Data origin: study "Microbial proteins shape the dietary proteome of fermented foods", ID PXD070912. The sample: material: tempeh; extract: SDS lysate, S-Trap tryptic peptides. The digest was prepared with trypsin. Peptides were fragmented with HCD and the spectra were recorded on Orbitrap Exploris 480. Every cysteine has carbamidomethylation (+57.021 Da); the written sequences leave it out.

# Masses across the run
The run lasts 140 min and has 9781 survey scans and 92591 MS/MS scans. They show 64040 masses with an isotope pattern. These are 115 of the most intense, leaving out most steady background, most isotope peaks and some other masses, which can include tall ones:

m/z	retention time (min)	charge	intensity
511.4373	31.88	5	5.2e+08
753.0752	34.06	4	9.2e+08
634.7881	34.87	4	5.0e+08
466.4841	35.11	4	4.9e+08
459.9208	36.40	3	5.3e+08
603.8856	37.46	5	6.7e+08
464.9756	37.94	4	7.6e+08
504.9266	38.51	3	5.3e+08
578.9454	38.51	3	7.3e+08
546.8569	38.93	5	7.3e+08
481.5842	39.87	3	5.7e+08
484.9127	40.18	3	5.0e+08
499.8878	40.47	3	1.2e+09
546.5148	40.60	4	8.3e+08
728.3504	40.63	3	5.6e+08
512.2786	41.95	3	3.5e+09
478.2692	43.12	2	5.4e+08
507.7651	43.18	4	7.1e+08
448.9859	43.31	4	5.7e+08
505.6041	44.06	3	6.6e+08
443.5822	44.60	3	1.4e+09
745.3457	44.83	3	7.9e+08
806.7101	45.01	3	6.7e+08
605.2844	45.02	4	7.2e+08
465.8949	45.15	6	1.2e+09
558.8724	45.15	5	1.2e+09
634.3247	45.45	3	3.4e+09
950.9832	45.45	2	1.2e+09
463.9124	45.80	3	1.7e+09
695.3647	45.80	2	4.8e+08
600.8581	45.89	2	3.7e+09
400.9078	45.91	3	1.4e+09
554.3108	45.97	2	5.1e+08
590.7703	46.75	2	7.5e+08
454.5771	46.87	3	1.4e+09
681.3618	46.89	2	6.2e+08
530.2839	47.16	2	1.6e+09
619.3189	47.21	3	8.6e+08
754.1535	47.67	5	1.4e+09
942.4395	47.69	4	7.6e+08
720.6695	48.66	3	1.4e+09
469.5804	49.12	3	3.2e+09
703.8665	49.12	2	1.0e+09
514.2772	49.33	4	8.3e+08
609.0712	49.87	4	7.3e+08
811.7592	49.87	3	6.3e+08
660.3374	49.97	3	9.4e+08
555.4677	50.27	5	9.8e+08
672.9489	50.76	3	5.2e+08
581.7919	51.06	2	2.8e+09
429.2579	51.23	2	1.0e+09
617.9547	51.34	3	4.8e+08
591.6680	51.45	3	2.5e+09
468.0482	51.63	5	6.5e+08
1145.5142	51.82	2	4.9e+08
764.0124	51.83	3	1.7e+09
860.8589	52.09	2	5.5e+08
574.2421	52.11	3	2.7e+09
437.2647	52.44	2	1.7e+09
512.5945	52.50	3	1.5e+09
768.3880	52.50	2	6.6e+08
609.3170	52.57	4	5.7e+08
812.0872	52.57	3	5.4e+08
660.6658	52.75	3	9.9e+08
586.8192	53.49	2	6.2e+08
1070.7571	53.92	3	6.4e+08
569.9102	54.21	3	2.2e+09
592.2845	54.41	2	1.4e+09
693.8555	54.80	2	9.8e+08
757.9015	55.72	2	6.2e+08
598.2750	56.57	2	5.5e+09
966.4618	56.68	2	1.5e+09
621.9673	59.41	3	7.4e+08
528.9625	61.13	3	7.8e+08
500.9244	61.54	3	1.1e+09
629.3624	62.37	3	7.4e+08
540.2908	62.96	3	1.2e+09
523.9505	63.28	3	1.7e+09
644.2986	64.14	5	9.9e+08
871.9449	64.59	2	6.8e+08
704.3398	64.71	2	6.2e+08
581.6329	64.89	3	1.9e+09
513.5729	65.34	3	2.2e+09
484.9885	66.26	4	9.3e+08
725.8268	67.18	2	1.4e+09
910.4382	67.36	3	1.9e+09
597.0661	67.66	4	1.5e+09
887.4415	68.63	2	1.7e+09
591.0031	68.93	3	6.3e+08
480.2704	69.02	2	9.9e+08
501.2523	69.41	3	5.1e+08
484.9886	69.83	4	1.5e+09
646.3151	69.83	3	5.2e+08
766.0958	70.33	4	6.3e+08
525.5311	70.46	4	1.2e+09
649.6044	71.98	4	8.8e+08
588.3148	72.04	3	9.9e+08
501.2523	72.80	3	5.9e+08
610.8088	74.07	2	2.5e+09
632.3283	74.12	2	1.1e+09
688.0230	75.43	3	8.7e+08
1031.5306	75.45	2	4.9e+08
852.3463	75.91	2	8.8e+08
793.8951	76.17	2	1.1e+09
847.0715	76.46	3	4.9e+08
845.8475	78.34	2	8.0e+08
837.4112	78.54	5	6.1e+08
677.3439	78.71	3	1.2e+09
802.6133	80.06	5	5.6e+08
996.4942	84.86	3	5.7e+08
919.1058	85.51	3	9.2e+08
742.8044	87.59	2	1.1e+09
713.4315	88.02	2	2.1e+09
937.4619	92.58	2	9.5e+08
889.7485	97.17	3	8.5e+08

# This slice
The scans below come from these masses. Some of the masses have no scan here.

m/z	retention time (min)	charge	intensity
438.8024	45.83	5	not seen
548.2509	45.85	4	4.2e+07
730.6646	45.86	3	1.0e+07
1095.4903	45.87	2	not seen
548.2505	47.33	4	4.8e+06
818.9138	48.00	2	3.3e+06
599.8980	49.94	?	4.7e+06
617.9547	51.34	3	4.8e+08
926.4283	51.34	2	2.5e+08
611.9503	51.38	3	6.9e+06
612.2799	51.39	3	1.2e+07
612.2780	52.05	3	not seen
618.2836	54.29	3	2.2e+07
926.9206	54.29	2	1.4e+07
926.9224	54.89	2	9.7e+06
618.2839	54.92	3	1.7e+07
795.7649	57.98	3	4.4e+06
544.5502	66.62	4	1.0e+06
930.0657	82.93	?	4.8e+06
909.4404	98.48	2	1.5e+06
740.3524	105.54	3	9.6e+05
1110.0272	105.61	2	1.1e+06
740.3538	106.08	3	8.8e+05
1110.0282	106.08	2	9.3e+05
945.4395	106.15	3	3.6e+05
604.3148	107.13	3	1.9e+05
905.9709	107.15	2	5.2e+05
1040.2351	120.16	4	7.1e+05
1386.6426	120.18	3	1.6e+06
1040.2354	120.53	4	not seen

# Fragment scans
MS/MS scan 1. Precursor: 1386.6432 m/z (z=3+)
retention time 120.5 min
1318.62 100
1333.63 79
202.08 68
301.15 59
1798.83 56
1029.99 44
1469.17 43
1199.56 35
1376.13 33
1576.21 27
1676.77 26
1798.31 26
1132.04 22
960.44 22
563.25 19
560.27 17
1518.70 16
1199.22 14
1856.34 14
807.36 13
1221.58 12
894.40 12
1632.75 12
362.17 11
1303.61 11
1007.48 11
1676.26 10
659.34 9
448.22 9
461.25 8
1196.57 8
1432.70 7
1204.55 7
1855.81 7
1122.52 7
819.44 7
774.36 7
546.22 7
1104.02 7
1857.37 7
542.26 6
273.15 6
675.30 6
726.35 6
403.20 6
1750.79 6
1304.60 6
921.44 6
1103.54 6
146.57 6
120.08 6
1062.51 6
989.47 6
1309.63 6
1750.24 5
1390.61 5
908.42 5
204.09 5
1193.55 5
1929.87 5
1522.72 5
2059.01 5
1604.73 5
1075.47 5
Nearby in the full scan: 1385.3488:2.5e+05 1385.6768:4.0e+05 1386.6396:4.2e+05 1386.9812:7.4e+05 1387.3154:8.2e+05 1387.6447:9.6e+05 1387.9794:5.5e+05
ID: SNVFDPFSLDVWDPFEGFPFSTGHVPSSGGESSAIANTR
Certainty: almost certain, 99%
Fragment ions: 461.25 y4 | 819.44 y8 | 1062.51 y11 | 1333.63 y14 | 1432.70 y15 | 2059.01 y21 | 1029.99 y21²⁺ | 1103.54 y22²⁺ | 1132.04 y23²⁺ | 1196.57 y24²⁺ | 1318.62 y26²⁺ | 1376.13 y27²⁺ | 1469.17 y28²⁺ | 1518.70 y29²⁺ | 1576.21 y30²⁺ | 1632.75 y31²⁺ | 1676.26 y32²⁺ | 1798.31 y34²⁺ | 202.08 b2 | 301.15 b3 | 448.22 b4 | 563.25 b5 | 807.36 b7 | 894.40 b8 | 1007.48 b9 | 1122.52 b10 | 1221.58 b11 | 1309.63 y26-H2O²⁺ | 546.22 b5-NH3 | 989.47 b9-H2O | 1204.55 b11-NH3 | 1390.61 b12-NH3 | 273.15 a3 | 362.17 int VFD | 560.27 int PFSLD | 659.34 int PFSLDV | 120.08 immonium F | 1676.77 y32²⁺+i

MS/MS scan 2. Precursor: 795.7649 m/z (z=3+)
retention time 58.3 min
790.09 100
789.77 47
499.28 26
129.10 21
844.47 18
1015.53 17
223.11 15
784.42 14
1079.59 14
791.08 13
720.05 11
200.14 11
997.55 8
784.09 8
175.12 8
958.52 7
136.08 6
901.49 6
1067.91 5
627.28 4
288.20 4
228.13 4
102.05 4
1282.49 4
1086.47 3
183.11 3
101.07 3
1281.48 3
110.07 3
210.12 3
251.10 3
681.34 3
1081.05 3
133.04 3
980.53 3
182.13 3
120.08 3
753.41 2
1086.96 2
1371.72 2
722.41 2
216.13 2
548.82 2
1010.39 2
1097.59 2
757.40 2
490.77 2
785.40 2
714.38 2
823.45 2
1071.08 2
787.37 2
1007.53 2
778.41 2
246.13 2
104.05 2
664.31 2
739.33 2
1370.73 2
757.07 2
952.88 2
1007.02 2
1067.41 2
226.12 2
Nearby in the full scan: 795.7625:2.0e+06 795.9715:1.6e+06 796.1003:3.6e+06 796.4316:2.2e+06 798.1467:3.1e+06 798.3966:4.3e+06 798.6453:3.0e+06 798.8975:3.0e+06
ID: QVKNNNPFSFLVPPKESQRR
Certainty: highly likely, 90%
Fragment ions: 175.12 y1 | 997.55 y8 | 499.28 y8²⁺ | 548.82 y9²⁺ | 722.41 y12²⁺ | 844.47 y14²⁺ | 901.49 y15²⁺ | 958.52 y16²⁺ | 1015.53 y17²⁺ | 1079.59 y18²⁺ | 720.05 y18³⁺ | 228.13 b2 | 980.53 y8-NH3 | 490.77 y8-NH3²⁺ | 1007.02 y17-NH3²⁺ | 1071.08 y18-NH3²⁺ | 210.12 b2-H2O | 681.34 b6-NH3 | 1370.73 b12-H2O | 1371.72 b12-NH3 | 1097.59 b19-NH3²⁺ | 101.07 a1 | 200.14 a2 | 789.77 prec-H2O³⁺ | 790.09 prec-NH3³⁺ | 102.05 immonium E | 120.08 immonium F

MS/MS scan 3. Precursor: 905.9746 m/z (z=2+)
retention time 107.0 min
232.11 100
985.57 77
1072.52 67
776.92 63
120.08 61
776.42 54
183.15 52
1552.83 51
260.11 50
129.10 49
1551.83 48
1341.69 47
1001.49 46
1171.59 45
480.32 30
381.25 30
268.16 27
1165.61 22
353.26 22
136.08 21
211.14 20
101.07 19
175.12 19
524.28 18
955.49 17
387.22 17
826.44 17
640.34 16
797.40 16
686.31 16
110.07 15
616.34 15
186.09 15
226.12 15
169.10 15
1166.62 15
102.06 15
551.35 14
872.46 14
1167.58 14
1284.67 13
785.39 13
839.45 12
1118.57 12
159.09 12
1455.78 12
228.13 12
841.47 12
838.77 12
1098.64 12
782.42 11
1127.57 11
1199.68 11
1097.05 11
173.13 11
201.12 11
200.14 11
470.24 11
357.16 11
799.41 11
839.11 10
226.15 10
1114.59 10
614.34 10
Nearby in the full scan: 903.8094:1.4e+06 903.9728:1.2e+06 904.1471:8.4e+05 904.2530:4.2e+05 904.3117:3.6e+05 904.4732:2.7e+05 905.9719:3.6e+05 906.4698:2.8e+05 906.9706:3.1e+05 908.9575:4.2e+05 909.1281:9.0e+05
ID: CVPIGLVAGFCIHPTGL
Certainty: almost certain, 99%
Fragment ions: 387.22 y4 | 524.28 y5 | 797.40 y7 | 1001.49 y9 | 1072.52 y10 | 1171.59 y11 | 1284.67 y12 | 1341.69 y13 | 1551.83 y15 | 776.42 y15²⁺ | 260.11 b2 | 357.16 b3 | 470.24 b4 | 232.11 a2 | 183.15 int PI-CO | 211.14 int PI | 228.13 int VAG | 268.16 int PIG | 381.25 int PIGL | 480.32 int PIGLV | 551.35 int PIGLVA | 110.07 immonium H | 120.08 immonium F | 776.92 y15²⁺+i | 1552.83 y15+i

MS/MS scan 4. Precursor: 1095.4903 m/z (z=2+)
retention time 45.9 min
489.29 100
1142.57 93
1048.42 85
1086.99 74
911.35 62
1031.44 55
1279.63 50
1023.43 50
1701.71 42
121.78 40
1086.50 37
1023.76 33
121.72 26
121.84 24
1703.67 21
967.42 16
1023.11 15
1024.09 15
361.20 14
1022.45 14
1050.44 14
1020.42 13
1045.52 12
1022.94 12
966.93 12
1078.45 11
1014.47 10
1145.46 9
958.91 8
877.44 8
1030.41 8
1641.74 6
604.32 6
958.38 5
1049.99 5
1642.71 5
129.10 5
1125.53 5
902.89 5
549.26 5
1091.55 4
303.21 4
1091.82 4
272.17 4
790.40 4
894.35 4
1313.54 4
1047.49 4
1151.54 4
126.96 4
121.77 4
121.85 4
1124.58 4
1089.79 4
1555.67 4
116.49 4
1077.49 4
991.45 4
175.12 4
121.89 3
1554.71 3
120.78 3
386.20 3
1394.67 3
ID: KEQYSCDHPPASWDWRK
Certainty: almost certain, 99%
Fragment ions: 303.21 y2 | 489.29 y3 | 604.32 y4 | 790.40 y5 | 877.44 y6 | 1045.52 y8 | 1142.57 y9 | 1279.63 y10 | 1394.67 y11 | 1554.71 y12 | 1641.74 y13 | 902.89 y14²⁺ | 966.93 y15²⁺ | 1031.44 y16²⁺ | 386.20 b3 | 549.26 b4 | 911.35 b7 | 1048.42 b8 | 1145.46 b9 | 1313.54 b11 | 1701.71 b14 | 1022.45 b16²⁺ | 129.10 y1-H2O | 1124.58 y9-H2O | 1125.53 y9-NH3 | 1022.94 y16-NH3²⁺ | 1030.41 b8-H2O | 1020.42 a8 | 1086.50 prec-H2O²⁺ | 1086.99 prec-NH3²⁺ | 967.42 y15²⁺+i

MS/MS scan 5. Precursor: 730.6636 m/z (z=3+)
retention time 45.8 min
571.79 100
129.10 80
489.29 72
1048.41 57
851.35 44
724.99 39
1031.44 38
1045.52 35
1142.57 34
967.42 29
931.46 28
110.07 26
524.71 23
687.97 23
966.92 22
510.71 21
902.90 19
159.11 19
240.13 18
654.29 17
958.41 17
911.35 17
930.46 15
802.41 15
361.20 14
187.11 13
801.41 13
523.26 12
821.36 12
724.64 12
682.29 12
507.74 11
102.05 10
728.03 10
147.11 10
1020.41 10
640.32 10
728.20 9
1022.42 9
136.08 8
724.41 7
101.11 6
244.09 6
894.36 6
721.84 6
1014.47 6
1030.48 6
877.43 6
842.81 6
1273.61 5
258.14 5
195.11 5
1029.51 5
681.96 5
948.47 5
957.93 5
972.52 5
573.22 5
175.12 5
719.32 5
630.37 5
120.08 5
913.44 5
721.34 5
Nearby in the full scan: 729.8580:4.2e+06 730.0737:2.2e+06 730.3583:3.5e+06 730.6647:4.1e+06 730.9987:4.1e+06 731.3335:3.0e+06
Same neutral mass as scan 4, in a different charge state and at about the same time. The peaks in common include that scan's b8, y3, y6, y8, y9, y14²⁺, y15²⁺ and y16²⁺.
ID: KEQYSCDHPPASWDWRK
Certainty: almost certain, 99%
Fragment ions: 147.11 y1 | 489.29 y3 | 877.43 y6 | 948.47 y7 | 1045.52 y8 | 523.26 y8²⁺ | 1142.57 y9 | 571.79 y9²⁺ | 640.32 y10²⁺ | 821.36 y13²⁺ | 902.90 y14²⁺ | 966.92 y15²⁺ | 1031.44 y16²⁺ | 687.97 y16³⁺ | 258.14 b2 | 911.35 b7 | 1048.41 b8 | 524.71 b8²⁺ | 851.35 b14²⁺ | 129.10 y1-H2O | 930.46 y7-H2O | 957.93 y15-H2O²⁺ | 958.41 y15-NH3²⁺ | 240.13 b2-H2O | 101.11 a1 | 1020.41 a8 | 724.99 prec-NH3³⁺ | 195.11 int PP | 654.29 int PPASWD | 102.05 immonium E | 110.07 immonium H | 136.08 immonium Y | 967.42 y15²⁺+i

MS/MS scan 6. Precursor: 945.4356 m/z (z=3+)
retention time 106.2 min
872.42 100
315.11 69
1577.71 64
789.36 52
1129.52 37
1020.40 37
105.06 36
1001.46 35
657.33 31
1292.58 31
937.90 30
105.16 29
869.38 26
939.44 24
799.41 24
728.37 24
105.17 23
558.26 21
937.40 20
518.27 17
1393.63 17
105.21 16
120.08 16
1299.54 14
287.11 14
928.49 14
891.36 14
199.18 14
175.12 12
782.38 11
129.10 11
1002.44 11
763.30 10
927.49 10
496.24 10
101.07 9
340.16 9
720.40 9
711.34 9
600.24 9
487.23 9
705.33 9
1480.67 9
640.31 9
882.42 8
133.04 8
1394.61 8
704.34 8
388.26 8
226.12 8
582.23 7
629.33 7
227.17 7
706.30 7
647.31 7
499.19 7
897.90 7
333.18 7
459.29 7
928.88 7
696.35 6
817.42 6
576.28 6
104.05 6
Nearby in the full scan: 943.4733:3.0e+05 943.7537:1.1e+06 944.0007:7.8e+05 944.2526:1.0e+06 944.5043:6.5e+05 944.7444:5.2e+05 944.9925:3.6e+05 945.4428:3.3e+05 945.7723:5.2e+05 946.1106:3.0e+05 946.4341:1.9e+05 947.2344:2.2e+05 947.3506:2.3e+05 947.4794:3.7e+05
ID: IIPSFMLQGGDFTQGN[+0.9840]GMGGESIYGEK
Certainty: more likely than not, 80%
Fragment ions: 333.18 y3 | 496.24 y4 | 696.35 y6 | 882.42 y8 | 939.44 y9 | 1299.54 y13 | 227.17 b2 | 129.10 y1-H2O | 199.18 a2 | 101.07 immonium Q | 104.05 immonium M | 120.08 immonium F

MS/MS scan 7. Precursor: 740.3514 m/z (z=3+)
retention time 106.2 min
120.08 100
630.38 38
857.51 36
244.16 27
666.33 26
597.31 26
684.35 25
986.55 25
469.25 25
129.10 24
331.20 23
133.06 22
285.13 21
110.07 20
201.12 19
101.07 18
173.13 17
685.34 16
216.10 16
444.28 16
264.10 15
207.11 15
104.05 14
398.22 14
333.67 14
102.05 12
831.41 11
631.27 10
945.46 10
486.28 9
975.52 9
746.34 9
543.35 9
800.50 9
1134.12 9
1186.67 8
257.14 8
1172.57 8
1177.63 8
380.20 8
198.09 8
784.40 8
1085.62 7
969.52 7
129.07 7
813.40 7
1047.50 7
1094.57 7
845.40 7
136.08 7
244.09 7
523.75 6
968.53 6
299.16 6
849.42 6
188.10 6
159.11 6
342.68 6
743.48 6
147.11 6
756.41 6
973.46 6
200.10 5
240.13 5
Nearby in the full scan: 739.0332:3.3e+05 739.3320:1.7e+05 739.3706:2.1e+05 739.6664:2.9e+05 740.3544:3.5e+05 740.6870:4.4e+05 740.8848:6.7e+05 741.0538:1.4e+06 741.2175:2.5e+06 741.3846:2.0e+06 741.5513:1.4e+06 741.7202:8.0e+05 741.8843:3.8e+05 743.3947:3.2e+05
ID: ISGEDLMVQAQPGVTCLGVMN
Certainty: highly likely, 90%
Fragment ions: 133.06 y1 | 264.10 y2 | 1047.50 y10 | 201.12 b2 | 746.34 b7 | 845.40 b8 | 973.46 b9 | 240.13 b3-H2O | 173.13 a2 | 101.07 immonium Q | 102.05 immonium E | 104.05 immonium M

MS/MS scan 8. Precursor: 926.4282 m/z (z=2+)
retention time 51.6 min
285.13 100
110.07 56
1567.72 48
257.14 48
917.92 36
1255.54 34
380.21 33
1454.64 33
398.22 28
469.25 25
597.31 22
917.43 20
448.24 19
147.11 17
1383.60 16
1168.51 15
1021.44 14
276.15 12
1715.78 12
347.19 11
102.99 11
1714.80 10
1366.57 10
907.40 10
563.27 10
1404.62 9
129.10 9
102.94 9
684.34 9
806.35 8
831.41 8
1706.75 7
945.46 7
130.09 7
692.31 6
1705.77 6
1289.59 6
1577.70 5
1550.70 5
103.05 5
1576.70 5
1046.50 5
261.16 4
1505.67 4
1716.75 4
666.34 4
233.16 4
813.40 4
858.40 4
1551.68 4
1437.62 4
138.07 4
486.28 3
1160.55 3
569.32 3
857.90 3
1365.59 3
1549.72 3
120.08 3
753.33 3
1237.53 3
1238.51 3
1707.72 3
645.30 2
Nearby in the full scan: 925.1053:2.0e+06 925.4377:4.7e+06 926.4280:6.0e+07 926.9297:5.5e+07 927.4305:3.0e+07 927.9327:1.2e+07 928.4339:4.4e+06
ID: HFLAQSFNTNEDTAEK
Certainty: almost certain, 99%
Fragment ions: 147.11 y1 | 276.15 y2 | 347.19 y3 | 448.24 y4 | 563.27 y5 | 692.31 y6 | 806.35 y7 | 907.40 y8 | 1021.44 y9 | 1168.51 y10 | 1255.54 y11 | 1383.60 y12 | 1454.64 y13 | 1567.72 y14 | 1714.80 y15 | 857.90 y15²⁺ | 285.13 b2 | 398.22 b3 | 469.25 b4 | 597.31 b5 | 684.34 b6 | 831.41 b7 | 945.46 b8 | 1046.50 b9 | 1160.55 b10 | 1289.59 b11 | 645.30 b11²⁺ | 1404.62 b12 | 1505.67 b13 | 753.33 b13²⁺ | 1576.70 b14 | 129.10 y1-H2O | 130.09 y1-NH3 | 1237.53 y11-H2O | 1238.51 y11-NH3 | 1365.59 y12-H2O | 1366.57 y12-NH3 | 1437.62 y13-NH3 | 1549.72 y14-H2O | 1550.70 y14-NH3 | 380.21 b3-H2O | 666.34 b6-H2O | 813.40 b7-H2O | 257.14 a2 | 569.32 a5 | 917.43 prec-H2O²⁺ | 917.92 prec-NH3²⁺ | 233.16 int FL-CO | 261.16 int FL | 110.07 immonium H | 120.08 immonium F | 858.40 y15²⁺+i | 1577.70 b14+i

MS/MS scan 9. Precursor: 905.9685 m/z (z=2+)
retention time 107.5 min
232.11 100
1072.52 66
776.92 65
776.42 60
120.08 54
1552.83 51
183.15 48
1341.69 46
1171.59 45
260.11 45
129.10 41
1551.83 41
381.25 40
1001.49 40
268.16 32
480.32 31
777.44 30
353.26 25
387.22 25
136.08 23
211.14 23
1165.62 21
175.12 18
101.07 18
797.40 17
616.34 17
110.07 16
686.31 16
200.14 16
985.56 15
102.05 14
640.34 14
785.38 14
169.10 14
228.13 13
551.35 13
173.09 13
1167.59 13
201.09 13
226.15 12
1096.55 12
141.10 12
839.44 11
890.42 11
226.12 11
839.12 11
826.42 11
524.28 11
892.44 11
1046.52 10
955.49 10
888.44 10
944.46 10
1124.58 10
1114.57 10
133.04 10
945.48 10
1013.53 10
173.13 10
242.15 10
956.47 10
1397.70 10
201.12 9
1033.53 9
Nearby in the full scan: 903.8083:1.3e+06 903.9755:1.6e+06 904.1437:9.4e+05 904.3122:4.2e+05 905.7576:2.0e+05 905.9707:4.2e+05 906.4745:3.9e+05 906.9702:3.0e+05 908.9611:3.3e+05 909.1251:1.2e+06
Same precursor as scan 3 and at about the same time. Shared peaks include scan 3's y5, y7, y9, y10, y11, y13, y15 and y15²⁺.
ID: CVPIGLVAGFCIHPTGL
Certainty: almost certain, 99%
Fragment ions: 387.22 y4 | 524.28 y5 | 797.40 y7 | 944.46 y8 | 1001.49 y9 | 1072.52 y10 | 1171.59 y11 | 1341.69 y13 | 1551.83 y15 | 776.42 y15²⁺ | 260.11 b2 | 640.34 b6 | 133.04 a1 | 232.11 a2 | 183.15 int PI-CO | 211.14 int PI | 228.13 int VAG | 268.16 int PIG | 381.25 int PIGL | 480.32 int PIGLV | 551.35 int PIGLVA | 110.07 immonium H | 120.08 immonium F | 776.92 y15²⁺+i | 1552.83 y15+i

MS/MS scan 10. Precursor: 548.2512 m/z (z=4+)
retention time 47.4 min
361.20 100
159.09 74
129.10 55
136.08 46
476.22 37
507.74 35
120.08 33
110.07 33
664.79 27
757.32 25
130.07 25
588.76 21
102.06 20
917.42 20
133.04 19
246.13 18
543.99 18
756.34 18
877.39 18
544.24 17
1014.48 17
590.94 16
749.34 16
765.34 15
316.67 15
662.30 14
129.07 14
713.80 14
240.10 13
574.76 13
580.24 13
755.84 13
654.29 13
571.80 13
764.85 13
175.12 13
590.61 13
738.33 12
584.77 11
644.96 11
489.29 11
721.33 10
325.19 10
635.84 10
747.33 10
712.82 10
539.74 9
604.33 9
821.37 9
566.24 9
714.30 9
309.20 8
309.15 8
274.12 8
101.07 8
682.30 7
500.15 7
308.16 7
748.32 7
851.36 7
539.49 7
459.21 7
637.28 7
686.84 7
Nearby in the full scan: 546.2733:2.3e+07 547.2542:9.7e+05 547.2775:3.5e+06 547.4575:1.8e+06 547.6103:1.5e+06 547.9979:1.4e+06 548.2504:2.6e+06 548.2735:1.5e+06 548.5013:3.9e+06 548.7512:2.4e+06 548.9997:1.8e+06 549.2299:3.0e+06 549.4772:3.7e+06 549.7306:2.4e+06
Same neutral mass as scan 5, in a different charge state, but 2 min later. The peaks in common include that scan's b14²⁺, y3, y9²⁺ and y13²⁺.
ID: KEQYSCDHPPASWDWRK
Certainty: highly likely, 90%
Fragment ions: 489.29 y3 | 604.33 y4 | 571.80 y9²⁺ | 821.37 y13²⁺ | 644.96 y15³⁺ | 851.36 b14²⁺ | 129.10 y1-H2O | 543.99 prec-NH3⁴⁺ | 101.07 immonium Q | 102.06 immonium E | 110.07 immonium H | 133.04 immonium C(cam) | 136.08 immonium Y | 159.09 immonium W | 544.24 prec-NH3⁴⁺+i

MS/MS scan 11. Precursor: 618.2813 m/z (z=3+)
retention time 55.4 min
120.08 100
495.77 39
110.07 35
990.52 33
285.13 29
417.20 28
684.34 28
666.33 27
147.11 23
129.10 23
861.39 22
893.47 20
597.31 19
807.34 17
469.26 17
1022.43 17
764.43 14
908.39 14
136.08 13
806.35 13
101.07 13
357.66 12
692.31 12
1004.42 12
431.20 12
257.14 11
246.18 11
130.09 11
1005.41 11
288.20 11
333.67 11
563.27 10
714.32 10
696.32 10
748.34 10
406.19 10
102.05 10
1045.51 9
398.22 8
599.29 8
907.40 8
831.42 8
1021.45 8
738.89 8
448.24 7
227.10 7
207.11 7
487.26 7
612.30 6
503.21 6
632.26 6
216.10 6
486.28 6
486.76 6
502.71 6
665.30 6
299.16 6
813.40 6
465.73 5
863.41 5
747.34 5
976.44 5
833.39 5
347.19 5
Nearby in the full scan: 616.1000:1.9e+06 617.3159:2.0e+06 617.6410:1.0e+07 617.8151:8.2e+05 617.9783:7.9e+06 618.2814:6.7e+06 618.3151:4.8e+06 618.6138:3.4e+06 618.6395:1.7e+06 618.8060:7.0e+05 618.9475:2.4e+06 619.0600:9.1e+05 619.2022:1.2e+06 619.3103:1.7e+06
Relative to scan 8, this peptide measures about 0.98 Da heavier. Recurring here: scan 8's b5, b6, b7, y1, y3, y4, y5 and y6. Shifted by that mass: that scan's y7 to 807.34, y8 to 908.39, y9 to 1022.43.
ID: HFLAQSFNTN[+0.9840]EDTAEK
Certainty: more likely than not, 75%
Close rivals: HFLAQSFN[+0.9840]TNEDTAEK - less likely, 25%
Same sequence; the site is what is uncertain.
Fragment ions (first sequence): 147.11 y1 | 347.19 y3 | 448.24 y4 | 563.27 y5 | 692.31 y6 | 807.34 y7 | 908.39 y8 | 1022.43 y9 | 285.13 b2 | 398.22 b3 | 469.26 b4 | 597.31 b5 | 299.16 b5²⁺ | 684.34 b6 | 831.42 b7 | 129.10 y1-H2O | 130.09 y1-NH3 | 1004.42 y9-H2O | 1005.41 y9-NH3 | 502.71 y9-H2O²⁺ | 503.21 y9-NH3²⁺ | 666.33 b6-H2O | 333.67 b6-H2O²⁺ | 813.40 b7-H2O | 257.14 a2 | 216.10 int QS | 101.07 immonium Q | 102.05 immonium E | 110.07 immonium H | 120.08 immonium F

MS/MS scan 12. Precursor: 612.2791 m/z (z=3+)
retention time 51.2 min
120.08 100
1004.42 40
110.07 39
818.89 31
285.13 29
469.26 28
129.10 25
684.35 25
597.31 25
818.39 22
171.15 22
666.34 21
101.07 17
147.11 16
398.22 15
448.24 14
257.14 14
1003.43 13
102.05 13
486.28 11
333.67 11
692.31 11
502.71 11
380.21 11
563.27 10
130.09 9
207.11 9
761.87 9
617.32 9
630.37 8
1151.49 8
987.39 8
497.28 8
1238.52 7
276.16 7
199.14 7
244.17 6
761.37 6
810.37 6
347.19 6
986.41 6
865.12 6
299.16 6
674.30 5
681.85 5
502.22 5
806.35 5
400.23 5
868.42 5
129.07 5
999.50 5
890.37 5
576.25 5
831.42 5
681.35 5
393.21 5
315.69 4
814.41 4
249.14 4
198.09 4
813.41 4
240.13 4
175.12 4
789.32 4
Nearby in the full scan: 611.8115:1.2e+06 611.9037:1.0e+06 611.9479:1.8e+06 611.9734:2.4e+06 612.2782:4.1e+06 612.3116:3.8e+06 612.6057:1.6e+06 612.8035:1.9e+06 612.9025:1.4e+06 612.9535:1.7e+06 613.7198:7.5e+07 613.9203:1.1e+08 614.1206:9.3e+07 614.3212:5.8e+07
Against scan 8, this peptide measures about 17.03 Da lighter. Recurring here: that scan's b7, y1, y2, y3, y4, y5, y6 and y7. Shifted by that mass: that scan's y9 to 1004.42, y10 to 1151.49, y11 to 1238.52.
ID: HFLAQSFN[-17.0265]TNEDTAEK
Certainty: about even, 55%
Close rivals: HFLAQSFNTN[-17.0265]EDTAEK - less likely, 15%
Same sequence; the site is what is uncertain.
Fragment ions (first sequence): 147.11 y1 | 276.16 y2 | 347.19 y3 | 448.24 y4 | 563.27 y5 | 692.31 y6 | 806.35 y7 | 1004.42 y9 | 502.71 y9²⁺ | 1151.49 y10 | 576.25 y10²⁺ | 1238.52 y11 | 285.13 b2 | 398.22 b3 | 469.26 b4 | 597.31 b5 | 299.16 b5²⁺ | 684.35 b6 | 831.42 b7 | 129.10 y1-H2O | 130.09 y1-NH3 | 674.30 y6-H2O | 789.32 y7-NH3 | 890.37 y8-NH3 | 986.41 y9-H2O | 987.39 y9-NH3 | 380.21 b3-H2O | 666.34 b6-H2O | 333.67 b6-H2O²⁺ | 257.14 a2 | 101.07 immonium Q | 102.05 immonium E | 110.07 immonium H | 120.08 immonium F

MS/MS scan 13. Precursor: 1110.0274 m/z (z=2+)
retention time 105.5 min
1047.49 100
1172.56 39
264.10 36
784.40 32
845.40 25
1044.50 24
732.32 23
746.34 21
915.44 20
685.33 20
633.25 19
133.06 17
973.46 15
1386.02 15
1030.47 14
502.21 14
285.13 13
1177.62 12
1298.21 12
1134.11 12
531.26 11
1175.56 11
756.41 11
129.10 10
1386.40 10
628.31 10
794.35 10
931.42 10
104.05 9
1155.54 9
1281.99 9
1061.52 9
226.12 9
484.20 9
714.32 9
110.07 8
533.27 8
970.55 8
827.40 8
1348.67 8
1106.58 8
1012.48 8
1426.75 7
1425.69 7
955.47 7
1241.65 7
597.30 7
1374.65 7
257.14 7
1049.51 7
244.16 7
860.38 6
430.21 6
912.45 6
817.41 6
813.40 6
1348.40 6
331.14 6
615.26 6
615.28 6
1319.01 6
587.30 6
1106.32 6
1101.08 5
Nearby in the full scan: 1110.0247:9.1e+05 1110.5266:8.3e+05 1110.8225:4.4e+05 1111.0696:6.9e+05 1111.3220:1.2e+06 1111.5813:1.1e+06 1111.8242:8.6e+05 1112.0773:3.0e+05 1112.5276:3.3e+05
The same neutral mass as scan 7, at another charge. Shared peaks include that scan's b7, b8, b9, y1, y2 and y10.
ID: ISGEDLMVQAQPGVTCLGVMN
Certainty: almost certain, 98%
Fragment ions: 133.06 y1 | 264.10 y2 | 533.27 y5 | 794.35 y7 | 1047.49 y10 | 1175.56 y11 | 1374.65 y13 | 502.21 b5 | 746.34 b7 | 845.40 b8 | 973.46 b9 | 1044.50 b10 | 1172.56 b11 | 1425.69 b14 | 1030.47 y10-NH3 | 484.20 b5-H2O | 827.40 b8-H2O | 1155.54 b11-NH3 | 817.41 a8 | 226.12 int QP | 331.14 int CLG | 430.21 int MVQA | 628.31 int PGVTCL | 104.05 immonium M

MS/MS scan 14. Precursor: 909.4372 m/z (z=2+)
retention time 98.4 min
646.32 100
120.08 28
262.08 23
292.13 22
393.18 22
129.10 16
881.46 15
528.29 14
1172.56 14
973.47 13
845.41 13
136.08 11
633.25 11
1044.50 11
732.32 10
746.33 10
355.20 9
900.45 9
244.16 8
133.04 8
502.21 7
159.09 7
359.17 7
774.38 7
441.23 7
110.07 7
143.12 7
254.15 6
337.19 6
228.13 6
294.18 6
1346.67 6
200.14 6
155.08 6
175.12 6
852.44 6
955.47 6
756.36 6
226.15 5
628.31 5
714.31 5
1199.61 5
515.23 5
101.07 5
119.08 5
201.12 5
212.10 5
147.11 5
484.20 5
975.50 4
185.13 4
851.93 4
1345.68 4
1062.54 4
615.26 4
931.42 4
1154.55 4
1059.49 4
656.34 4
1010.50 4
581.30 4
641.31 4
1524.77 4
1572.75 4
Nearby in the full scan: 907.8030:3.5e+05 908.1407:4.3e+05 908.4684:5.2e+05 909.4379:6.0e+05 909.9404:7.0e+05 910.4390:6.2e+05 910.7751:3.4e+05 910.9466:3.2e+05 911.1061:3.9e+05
Against scan 7, this peptide measures about 401.17 Da lighter. The peaks in common include that scan's b2, b7, b8 and b9. Moved by the same mass: scan 7's y10 to 646.32 (y6 here).
ID: ISGEDLMVQAQPGVTCL
Certainty: almost certain, 99%
Fragment ions: 292.13 y2 | 393.18 y3 | 646.32 y6 | 774.38 y7 | 201.12 b2 | 502.21 b5 | 746.33 b7 | 845.41 b8 | 973.47 b9 | 1044.50 b10 | 1172.56 b11 | 628.31 y6-H2O | 756.36 y7-H2O | 484.20 b5-H2O | 955.47 b9-H2O | 1154.55 b11-H2O | 155.08 int PG | 200.14 int VQ-CO | 228.13 int VQ | 254.15 int PGV | 262.08 int TC | 355.20 int PGVT | 515.23 int PGVTC | 101.07 immonium Q | 133.04 immonium C(cam)

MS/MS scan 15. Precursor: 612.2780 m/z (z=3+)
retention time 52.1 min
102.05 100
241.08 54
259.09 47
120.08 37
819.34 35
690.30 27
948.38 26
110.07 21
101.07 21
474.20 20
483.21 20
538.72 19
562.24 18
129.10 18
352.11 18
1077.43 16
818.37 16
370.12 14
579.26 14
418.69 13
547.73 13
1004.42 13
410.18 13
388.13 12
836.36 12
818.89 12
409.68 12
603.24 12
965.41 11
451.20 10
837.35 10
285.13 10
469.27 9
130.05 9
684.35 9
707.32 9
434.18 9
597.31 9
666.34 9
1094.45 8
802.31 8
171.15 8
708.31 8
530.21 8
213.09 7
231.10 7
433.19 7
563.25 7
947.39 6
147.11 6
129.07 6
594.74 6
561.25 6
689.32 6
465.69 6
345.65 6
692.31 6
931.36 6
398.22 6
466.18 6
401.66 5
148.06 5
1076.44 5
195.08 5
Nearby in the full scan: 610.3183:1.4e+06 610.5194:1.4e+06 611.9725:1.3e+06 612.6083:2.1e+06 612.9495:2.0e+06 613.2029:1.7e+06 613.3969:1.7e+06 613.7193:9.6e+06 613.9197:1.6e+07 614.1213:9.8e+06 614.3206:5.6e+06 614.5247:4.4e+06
ID: HFLAQSFN[-17.0265]TNEDTAEK
Certainty: less likely, 20%
Close rivals: HFLAQSFNTN[-17.0265]EDTAEK - less likely, 20%
Same sequence; the site is what is uncertain.
Fragment ions (first sequence): 147.11 y1 | 692.31 y6 | 1004.42 y9 | 285.13 b2 | 398.22 b3 | 597.31 b5 | 684.35 b6 | 129.10 y1-H2O | 666.34 b6-H2O | 101.07 immonium Q | 102.05 immonium E | 110.07 immonium H | 120.08 immonium F

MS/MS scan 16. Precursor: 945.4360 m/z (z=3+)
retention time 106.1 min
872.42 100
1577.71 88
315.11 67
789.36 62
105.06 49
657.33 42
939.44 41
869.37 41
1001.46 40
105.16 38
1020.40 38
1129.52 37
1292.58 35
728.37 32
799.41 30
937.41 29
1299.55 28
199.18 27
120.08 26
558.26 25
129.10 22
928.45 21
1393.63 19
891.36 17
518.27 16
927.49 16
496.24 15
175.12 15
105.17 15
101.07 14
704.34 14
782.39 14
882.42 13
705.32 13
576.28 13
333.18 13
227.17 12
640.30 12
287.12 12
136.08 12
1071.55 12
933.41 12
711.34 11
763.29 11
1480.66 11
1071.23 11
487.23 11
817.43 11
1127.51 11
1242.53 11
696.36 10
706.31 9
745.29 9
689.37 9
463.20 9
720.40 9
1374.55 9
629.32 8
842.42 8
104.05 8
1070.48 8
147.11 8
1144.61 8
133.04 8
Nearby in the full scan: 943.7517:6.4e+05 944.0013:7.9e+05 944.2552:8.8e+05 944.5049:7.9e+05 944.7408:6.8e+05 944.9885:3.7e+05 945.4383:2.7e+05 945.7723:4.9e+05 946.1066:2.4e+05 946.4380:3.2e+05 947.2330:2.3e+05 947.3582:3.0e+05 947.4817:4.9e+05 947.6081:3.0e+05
ID: IIPSFMLQGGDFTQGN[+0.9840]GMGGESIYGEK
Certainty: highly likely, 90%
Fragment ions: 147.11 y1 | 333.18 y3 | 496.24 y4 | 696.36 y6 | 882.42 y8 | 939.44 y9 | 1070.48 y10 | 1127.51 y11 | 1242.53 y12 | 1299.55 y13 | 227.17 b2 | 689.37 b6 | 129.10 y1-H2O | 199.18 a2 | 101.07 immonium Q | 104.05 immonium M | 120.08 immonium F | 136.08 immonium Y

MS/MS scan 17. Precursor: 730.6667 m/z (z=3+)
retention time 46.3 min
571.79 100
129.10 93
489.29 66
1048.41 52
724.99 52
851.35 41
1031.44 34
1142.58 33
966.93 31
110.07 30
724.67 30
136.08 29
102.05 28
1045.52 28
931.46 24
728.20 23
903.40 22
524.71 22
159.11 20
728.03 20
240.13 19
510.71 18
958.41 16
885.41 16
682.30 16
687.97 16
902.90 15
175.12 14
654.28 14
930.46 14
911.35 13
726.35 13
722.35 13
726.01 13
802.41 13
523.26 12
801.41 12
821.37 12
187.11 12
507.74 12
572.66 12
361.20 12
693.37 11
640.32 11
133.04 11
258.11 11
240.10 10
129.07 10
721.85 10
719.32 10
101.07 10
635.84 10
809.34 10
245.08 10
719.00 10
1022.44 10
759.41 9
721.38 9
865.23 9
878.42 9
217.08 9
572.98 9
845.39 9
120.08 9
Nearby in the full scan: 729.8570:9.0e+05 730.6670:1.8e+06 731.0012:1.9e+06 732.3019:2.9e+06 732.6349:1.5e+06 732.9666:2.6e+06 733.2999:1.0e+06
Same neutral mass as scan 10, in a different charge state. Recurring here: scan 10's b14²⁺, y3, y9²⁺ and y13²⁺.
ID: KEQYSCDHPPASWDWRK
Certainty: almost certain, 99%
Fragment ions: 489.29 y3 | 1045.52 y8 | 523.26 y8²⁺ | 1142.58 y9 | 571.79 y9²⁺ | 640.32 y10²⁺ | 821.37 y13²⁺ | 902.90 y14²⁺ | 966.93 y15²⁺ | 1031.44 y16²⁺ | 687.97 y16³⁺ | 911.35 b7 | 1048.41 b8 | 524.71 b8²⁺ | 851.35 b14²⁺ | 1022.44 b16²⁺ | 129.10 y1-H2O | 930.46 y7-H2O | 958.41 y15-NH3²⁺ | 240.13 b2-H2O | 724.67 prec-H2O³⁺ | 724.99 prec-NH3³⁺ | 240.10 int EQ-H2O | 258.11 int EQ | 101.07 immonium Q | 102.05 immonium E | 110.07 immonium H | 133.04 immonium C(cam) | 136.08 immonium Y | 903.40 y14²⁺+i

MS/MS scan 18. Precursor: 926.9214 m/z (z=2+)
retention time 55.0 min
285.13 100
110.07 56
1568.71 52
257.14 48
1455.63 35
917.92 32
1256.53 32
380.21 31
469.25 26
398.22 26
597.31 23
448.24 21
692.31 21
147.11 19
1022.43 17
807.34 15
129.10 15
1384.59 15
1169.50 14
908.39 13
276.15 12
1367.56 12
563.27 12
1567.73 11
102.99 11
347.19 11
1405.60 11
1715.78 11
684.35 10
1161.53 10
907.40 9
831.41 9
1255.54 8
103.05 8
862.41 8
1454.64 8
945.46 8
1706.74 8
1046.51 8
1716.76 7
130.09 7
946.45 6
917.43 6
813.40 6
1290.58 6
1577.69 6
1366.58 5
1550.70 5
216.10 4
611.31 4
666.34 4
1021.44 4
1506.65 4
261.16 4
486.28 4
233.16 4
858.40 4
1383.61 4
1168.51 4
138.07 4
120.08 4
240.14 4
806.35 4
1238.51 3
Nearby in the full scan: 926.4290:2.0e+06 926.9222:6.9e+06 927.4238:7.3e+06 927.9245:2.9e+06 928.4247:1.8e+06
Relative to scan 8, this peptide measures about 0.99 Da heavier. The peaks in common include scan 8's b8, b9, y1, y2, y3, y4, y5 and y6. Moved by the same mass: scan 8's b10 to 1161.53, b11 to 1290.58, b12 to 1405.60, b13 to 1506.65, b14 to 1577.69.
ID: HFLAQSFNTN[+0.9840]EDTAEK
Certainty: almost certain, 98%
Fragment ions: 147.11 y1 | 276.15 y2 | 347.19 y3 | 448.24 y4 | 563.27 y5 | 692.31 y6 | 807.34 y7 | 908.39 y8 | 1022.43 y9 | 1169.50 y10 | 1256.53 y11 | 1384.59 y12 | 1455.63 y13 | 1568.71 y14 | 1715.78 y15 | 858.40 y15²⁺ | 285.13 b2 | 398.22 b3 | 469.25 b4 | 597.31 b5 | 684.35 b6 | 831.41 b7 | 945.46 b8 | 1046.51 b9 | 1161.53 b10 | 1290.58 b11 | 1405.60 b12 | 1506.65 b13 | 1577.69 b14 | 1706.74 b15 | 129.10 y1-H2O | 130.09 y1-NH3 | 1238.51 y11-H2O | 1366.58 y12-H2O | 1367.56 y12-NH3 | 1550.70 y14-H2O | 380.21 b3-H2O | 666.34 b6-H2O | 813.40 b7-H2O | 257.14 a2 | 917.92 prec-H2O²⁺ | 216.10 int QS | 233.16 int FL-CO | 261.16 int FL | 110.07 immonium H | 120.08 immonium F

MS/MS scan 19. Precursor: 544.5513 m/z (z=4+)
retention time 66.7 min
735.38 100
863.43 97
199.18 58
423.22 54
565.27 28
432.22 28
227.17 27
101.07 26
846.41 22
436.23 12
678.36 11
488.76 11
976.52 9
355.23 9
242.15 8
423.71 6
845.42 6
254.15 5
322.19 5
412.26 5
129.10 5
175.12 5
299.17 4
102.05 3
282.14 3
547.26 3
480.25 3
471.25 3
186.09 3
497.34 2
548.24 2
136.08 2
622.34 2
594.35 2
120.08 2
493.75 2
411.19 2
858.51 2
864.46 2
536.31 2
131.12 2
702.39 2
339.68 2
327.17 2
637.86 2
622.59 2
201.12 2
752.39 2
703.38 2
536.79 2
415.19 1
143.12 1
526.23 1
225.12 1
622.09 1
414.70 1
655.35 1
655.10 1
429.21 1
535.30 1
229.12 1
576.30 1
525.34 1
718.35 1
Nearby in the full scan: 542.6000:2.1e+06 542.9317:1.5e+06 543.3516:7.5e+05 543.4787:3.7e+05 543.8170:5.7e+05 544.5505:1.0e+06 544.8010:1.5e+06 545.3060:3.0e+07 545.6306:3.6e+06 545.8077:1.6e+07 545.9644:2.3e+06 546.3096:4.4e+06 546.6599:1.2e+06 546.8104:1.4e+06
ID: LYGIEPVESPILSGGKPGPHK
Certainty: highly likely, 90%
Fragment ions: 535.30 y5 | 864.46 y9 | 594.35 y12²⁺ | 637.86 y13²⁺ | 702.39 y14²⁺ | 576.30 b5 | 129.10 y1-H2O | 703.38 y7-NH3 | 655.35 b6-H2O | 102.05 immonium E | 136.08 immonium Y
Looks chimeric with: LLQGIENFR (2+), giving 175.12 y1 | 227.17 b2 | 322.19 y2 | 355.23 b3 | 412.26 b4 | 436.23 y3 | 525.34 b5 | 565.27 y4 | 678.36 y5 | 735.38 y6 | 863.43 y7 | 976.52 y8

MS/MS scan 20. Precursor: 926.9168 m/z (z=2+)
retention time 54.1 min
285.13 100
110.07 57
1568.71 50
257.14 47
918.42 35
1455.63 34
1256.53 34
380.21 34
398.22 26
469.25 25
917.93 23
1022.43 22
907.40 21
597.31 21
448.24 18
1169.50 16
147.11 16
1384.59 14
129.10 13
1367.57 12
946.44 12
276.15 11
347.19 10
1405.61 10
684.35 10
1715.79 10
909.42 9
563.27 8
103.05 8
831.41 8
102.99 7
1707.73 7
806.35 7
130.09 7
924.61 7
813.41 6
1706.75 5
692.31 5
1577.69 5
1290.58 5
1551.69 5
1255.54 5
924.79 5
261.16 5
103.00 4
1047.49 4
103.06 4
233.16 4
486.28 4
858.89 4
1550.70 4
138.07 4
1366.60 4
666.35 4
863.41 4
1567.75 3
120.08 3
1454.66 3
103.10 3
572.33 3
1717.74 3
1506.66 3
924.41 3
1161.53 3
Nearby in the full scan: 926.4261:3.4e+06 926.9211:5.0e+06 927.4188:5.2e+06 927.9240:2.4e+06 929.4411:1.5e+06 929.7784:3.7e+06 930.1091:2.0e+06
The same precursor as scan 18. A modification may sit on another residue here, which would move the fragments between the two sites. Recurring here: that scan's y6, y9, y10, y11, y12, y13, y14 and y15.
ID: HFLAQSFN[+0.9840]TNEDTAEK
Certainty: almost certain, 99%
Fragment ions: 147.11 y1 | 276.15 y2 | 347.19 y3 | 448.24 y4 | 563.27 y5 | 692.31 y6 | 806.35 y7 | 907.40 y8 | 1022.43 y9 | 1169.50 y10 | 1256.53 y11 | 1384.59 y12 | 1455.63 y13 | 1568.71 y14 | 1715.79 y15 | 285.13 b2 | 398.22 b3 | 469.25 b4 | 597.31 b5 | 684.35 b6 | 831.41 b7 | 946.44 b8 | 1047.49 b9 | 1161.53 b10 | 1290.58 b11 | 1405.61 b12 | 1506.66 b13 | 1577.69 b14 | 129.10 y1-H2O | 130.09 y1-NH3 | 1367.57 y12-NH3 | 1550.70 y14-H2O | 1551.69 y14-NH3 | 380.21 b3-H2O | 813.41 b7-H2O | 257.14 a2 | 917.93 prec-H2O²⁺ | 918.42 prec-NH3²⁺ | 233.16 int FL-CO | 261.16 int FL | 110.07 immonium H | 120.08 immonium F

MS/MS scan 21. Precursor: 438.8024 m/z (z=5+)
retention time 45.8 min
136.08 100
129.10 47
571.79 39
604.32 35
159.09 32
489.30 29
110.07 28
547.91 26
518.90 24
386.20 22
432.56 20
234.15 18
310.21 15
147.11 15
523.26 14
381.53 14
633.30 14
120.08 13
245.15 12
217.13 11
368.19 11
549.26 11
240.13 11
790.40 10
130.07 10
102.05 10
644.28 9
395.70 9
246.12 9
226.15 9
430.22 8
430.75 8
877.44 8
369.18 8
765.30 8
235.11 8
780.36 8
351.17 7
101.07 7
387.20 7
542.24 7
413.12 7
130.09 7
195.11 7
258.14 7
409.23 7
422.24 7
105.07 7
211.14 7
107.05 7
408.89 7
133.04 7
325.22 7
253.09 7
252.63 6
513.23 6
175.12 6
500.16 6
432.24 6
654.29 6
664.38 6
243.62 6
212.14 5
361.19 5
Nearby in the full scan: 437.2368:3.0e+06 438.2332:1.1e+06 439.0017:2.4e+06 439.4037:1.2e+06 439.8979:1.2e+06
Same neutral mass as scan 10, at another charge, but 2 min earlier. Shared peaks include that scan's y3, y4 and y9²⁺.
ID: KEQYSCDHPPASWDWRK
Certainty: almost certain, 99%
Fragment ions: 147.11 y1 | 489.30 y3 | 245.15 y3²⁺ | 604.32 y4 | 790.40 y5 | 395.70 y5²⁺ | 877.44 y6 | 523.26 y8²⁺ | 571.79 y9²⁺ | 381.53 y9³⁺ | 518.90 y12³⁺ | 547.91 y13³⁺ | 258.14 b2 | 386.20 b3 | 549.26 b4 | 129.10 y1-H2O | 130.09 y1-NH3 | 240.13 b2-H2O | 368.19 b3-H2O | 369.18 b3-NH3 | 195.11 int PP | 253.09 int DH | 413.12 int CDH | 500.16 int SCDH | 654.29 int PPASWD | 101.07 immonium Q | 102.05 immonium E | 110.07 immonium H | 133.04 immonium C(cam) | 136.08 immonium Y | 159.09 immonium W

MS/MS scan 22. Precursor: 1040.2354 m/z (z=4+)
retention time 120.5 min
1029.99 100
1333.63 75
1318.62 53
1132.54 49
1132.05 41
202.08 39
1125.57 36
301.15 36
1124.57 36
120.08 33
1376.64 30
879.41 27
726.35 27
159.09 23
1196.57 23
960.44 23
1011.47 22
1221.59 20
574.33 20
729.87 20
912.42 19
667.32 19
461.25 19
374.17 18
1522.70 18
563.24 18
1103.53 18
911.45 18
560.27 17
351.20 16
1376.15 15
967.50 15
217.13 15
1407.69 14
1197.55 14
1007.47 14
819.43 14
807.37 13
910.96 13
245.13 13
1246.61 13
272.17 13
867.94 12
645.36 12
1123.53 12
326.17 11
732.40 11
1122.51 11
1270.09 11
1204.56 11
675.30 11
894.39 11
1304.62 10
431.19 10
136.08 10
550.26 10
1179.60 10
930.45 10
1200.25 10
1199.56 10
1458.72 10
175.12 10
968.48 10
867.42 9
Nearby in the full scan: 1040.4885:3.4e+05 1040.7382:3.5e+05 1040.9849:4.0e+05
Same neutral mass as scan 1, in a different charge state and at about the same time. Shared peaks include that scan's y8, y14, y21²⁺, y22²⁺, y23²⁺, y24²⁺, y26²⁺ and y27²⁺.
ID: SNVFDPFSLDVWDPFEGFPFSTGHVPSSGGESSAIANTR
Certainty: almost certain, 99%
Fragment ions: 175.12 y1 | 461.25 y4 | 574.33 y5 | 645.36 y6 | 732.40 y7 | 819.43 y8 | 1333.63 y14 | 667.32 y14²⁺ | 1029.99 y21²⁺ | 1103.53 y22²⁺ | 1132.05 y23²⁺ | 1196.57 y24²⁺ | 1270.09 y25²⁺ | 1318.62 y26²⁺ | 879.41 y26³⁺ | 1376.15 y27²⁺ | 202.08 b2 | 301.15 b3 | 563.24 b5 | 807.37 b7 | 894.39 b8 | 1007.47 b9 | 1122.51 b10 | 1221.59 b11 | 1522.70 b13 | 930.45 y9-H2O | 1132.54 y12-NH3 | 1123.53 y23-NH3²⁺ | 431.19 b4-NH3 | 1204.56 b11-NH3 | 217.13 int PF-CO | 245.13 int PF | 374.17 int PFE | 560.27 int PFSLD | 120.08 immonium F | 159.09 immonium W

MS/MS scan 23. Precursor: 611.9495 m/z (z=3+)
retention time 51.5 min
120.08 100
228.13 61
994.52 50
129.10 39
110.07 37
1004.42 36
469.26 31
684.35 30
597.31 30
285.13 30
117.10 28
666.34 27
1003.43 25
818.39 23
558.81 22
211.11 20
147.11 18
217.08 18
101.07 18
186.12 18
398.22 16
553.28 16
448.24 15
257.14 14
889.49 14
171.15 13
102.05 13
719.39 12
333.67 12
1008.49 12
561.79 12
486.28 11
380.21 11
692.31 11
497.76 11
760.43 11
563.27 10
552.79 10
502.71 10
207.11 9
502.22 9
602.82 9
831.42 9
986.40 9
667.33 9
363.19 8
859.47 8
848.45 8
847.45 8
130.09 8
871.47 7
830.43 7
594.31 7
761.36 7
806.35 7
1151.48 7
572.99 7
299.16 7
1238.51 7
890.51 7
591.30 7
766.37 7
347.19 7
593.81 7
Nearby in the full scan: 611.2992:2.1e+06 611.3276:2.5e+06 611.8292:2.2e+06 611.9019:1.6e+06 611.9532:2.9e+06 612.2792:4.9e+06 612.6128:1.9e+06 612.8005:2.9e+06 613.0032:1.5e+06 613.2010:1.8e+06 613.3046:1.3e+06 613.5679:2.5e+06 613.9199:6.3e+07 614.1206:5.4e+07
Against scan 8, this peptide measures about 18.02 Da lighter. The peaks in common include scan 8's b6, b7, y1, y3, y4, y5, y6 and y7. Shifted by that mass: scan 8's y9 to 1003.43.
ID: HFLAQSFNT[-18.0106]NEDTAEK
Certainty: highly likely, 85%
Fragment ions: 147.11 y1 | 347.19 y3 | 448.24 y4 | 563.27 y5 | 692.31 y6 | 806.35 y7 | 1003.43 y9 | 502.22 y9²⁺ | 285.13 b2 | 398.22 b3 | 469.26 b4 | 597.31 b5 | 299.16 b5²⁺ | 684.35 b6 | 831.42 b7 | 129.10 y1-H2O | 130.09 y1-NH3 | 986.40 y9-NH3 | 380.21 b3-H2O | 666.34 b6-H2O | 333.67 b6-H2O²⁺ | 257.14 a2 | 217.08 int DT | 101.07 immonium Q | 102.05 immonium E | 110.07 immonium H | 120.08 immonium F

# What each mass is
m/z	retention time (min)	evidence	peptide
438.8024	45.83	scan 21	KEQYSCDHPPASWDWRK
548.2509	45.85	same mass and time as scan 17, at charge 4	KEQYSCDHPPASWDWRK
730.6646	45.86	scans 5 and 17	KEQYSCDHPPASWDWRK
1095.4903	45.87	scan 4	KEQYSCDHPPASWDWRK
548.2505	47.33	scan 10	KEQYSCDHPPASWDWRK
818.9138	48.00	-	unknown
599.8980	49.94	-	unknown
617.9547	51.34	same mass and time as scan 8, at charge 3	HFLAQSFNTNEDTAEK
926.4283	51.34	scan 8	HFLAQSFNTNEDTAEK
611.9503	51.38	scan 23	HFLAQSFNT[-18.0106]NEDTAEK
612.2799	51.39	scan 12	HFLAQSFN[-17.0265]TNEDTAEK (uncertain)
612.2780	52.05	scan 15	HFLAQSFN[-17.0265]TNEDTAEK (only a guess)
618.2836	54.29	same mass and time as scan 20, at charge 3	HFLAQSFN[+0.9840]TNEDTAEK
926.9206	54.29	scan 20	HFLAQSFN[+0.9840]TNEDTAEK
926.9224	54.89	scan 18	HFLAQSFNTN[+0.9840]EDTAEK
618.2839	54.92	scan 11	HFLAQSFNTN[+0.9840]EDTAEK (site uncertain)
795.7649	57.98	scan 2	QVKNNNPFSFLVPPKESQRR
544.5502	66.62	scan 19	LYGIEPVESPILSGGKPGPHK
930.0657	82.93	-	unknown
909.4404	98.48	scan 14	ISGEDLMVQAQPGVTCL
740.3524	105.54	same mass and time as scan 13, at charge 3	ISGEDLMVQAQPGVTCLGVMN
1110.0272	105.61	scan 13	ISGEDLMVQAQPGVTCLGVMN
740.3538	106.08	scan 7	ISGEDLMVQAQPGVTCLGVMN
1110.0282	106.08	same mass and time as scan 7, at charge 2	ISGEDLMVQAQPGVTCLGVMN
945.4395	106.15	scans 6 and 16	IIPSFMLQGGDFTQGN[+0.9840]GMGGESIYGEK
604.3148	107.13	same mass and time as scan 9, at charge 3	CVPIGLVAGFCIHPTGL
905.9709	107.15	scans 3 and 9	CVPIGLVAGFCIHPTGL
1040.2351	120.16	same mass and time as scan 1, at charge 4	SNVFDPFSLDVWDPFEGFPFSTGHVPSSGGESSAIANTR
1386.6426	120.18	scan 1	SNVFDPFSLDVWDPFEGFPFSTGHVPSSGGESSAIANTR
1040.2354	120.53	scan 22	SNVFDPFSLDVWDPFEGFPFSTGHVPSSGGESSAIANTR